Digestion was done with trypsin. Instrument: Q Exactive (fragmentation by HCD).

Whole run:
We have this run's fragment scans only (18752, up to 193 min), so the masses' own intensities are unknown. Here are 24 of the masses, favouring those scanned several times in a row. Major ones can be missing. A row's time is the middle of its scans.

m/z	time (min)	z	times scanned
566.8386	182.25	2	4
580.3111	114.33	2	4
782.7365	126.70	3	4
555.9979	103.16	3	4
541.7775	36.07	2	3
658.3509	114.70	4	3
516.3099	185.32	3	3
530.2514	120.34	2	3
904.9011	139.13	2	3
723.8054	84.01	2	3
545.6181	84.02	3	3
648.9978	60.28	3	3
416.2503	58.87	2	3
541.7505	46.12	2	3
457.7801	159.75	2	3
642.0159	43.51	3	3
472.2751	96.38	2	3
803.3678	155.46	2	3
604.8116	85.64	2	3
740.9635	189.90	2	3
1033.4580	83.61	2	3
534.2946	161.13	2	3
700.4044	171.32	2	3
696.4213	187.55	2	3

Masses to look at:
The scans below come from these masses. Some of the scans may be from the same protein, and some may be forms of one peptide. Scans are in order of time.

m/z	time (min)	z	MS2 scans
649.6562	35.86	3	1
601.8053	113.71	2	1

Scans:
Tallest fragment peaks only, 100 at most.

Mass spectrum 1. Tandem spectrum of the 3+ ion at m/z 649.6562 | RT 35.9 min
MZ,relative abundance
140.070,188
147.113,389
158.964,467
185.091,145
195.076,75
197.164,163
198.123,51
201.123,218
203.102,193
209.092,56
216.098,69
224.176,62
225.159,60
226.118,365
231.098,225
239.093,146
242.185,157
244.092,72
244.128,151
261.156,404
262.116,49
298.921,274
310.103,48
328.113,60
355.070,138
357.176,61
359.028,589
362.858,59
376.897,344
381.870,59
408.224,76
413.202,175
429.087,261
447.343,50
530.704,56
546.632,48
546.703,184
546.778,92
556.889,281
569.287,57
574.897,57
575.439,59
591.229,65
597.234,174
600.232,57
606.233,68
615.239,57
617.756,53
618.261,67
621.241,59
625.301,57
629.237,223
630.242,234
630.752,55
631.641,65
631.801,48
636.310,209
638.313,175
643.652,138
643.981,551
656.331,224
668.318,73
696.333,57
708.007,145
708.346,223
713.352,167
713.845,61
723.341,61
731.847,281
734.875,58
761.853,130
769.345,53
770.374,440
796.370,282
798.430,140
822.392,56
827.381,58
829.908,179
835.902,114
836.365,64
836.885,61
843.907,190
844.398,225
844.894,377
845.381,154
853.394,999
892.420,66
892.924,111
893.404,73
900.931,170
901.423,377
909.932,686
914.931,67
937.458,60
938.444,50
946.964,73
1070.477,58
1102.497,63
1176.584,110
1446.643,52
ID: unknown

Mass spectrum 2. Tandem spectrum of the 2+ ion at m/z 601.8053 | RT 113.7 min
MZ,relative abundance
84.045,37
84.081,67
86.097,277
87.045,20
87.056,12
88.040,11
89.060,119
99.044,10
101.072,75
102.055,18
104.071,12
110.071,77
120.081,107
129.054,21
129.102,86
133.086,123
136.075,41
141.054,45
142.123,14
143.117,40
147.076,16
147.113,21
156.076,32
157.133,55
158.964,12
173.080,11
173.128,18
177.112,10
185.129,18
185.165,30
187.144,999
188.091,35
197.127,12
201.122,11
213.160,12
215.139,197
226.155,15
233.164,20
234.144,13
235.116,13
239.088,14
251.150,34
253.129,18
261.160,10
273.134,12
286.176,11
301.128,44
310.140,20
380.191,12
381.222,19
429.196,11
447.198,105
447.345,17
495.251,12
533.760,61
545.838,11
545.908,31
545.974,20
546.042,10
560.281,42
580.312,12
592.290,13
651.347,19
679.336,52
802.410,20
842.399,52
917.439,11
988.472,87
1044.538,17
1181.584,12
ID: TIADLELHYQ, 0.99
Annotation: 84.045: imm(E-H2O), 86.097: imm(L/I), 88.040: imm(D), 101.072: imm(Q), 102.055: imm(E), 110.071: imm(H), 136.075: imm(Y), 147.076: y1, 157.133: IA-CO internal, 185.129: IA internal, 187.144: a2, 197.127: b2-H2O, 215.139: b2, 251.150: LH internal, 273.134: HY-CO internal, 286.176: b3, 301.128: HY internal, 310.140: y2, 380.191: ELH internal, 429.196: ADLE internal, 447.198: y3, 560.281: y4, 802.410: y6, 917.439: y7, 988.472: y8

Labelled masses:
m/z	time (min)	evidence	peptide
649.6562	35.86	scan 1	unlabelled
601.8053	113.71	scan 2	TIADLELHYQ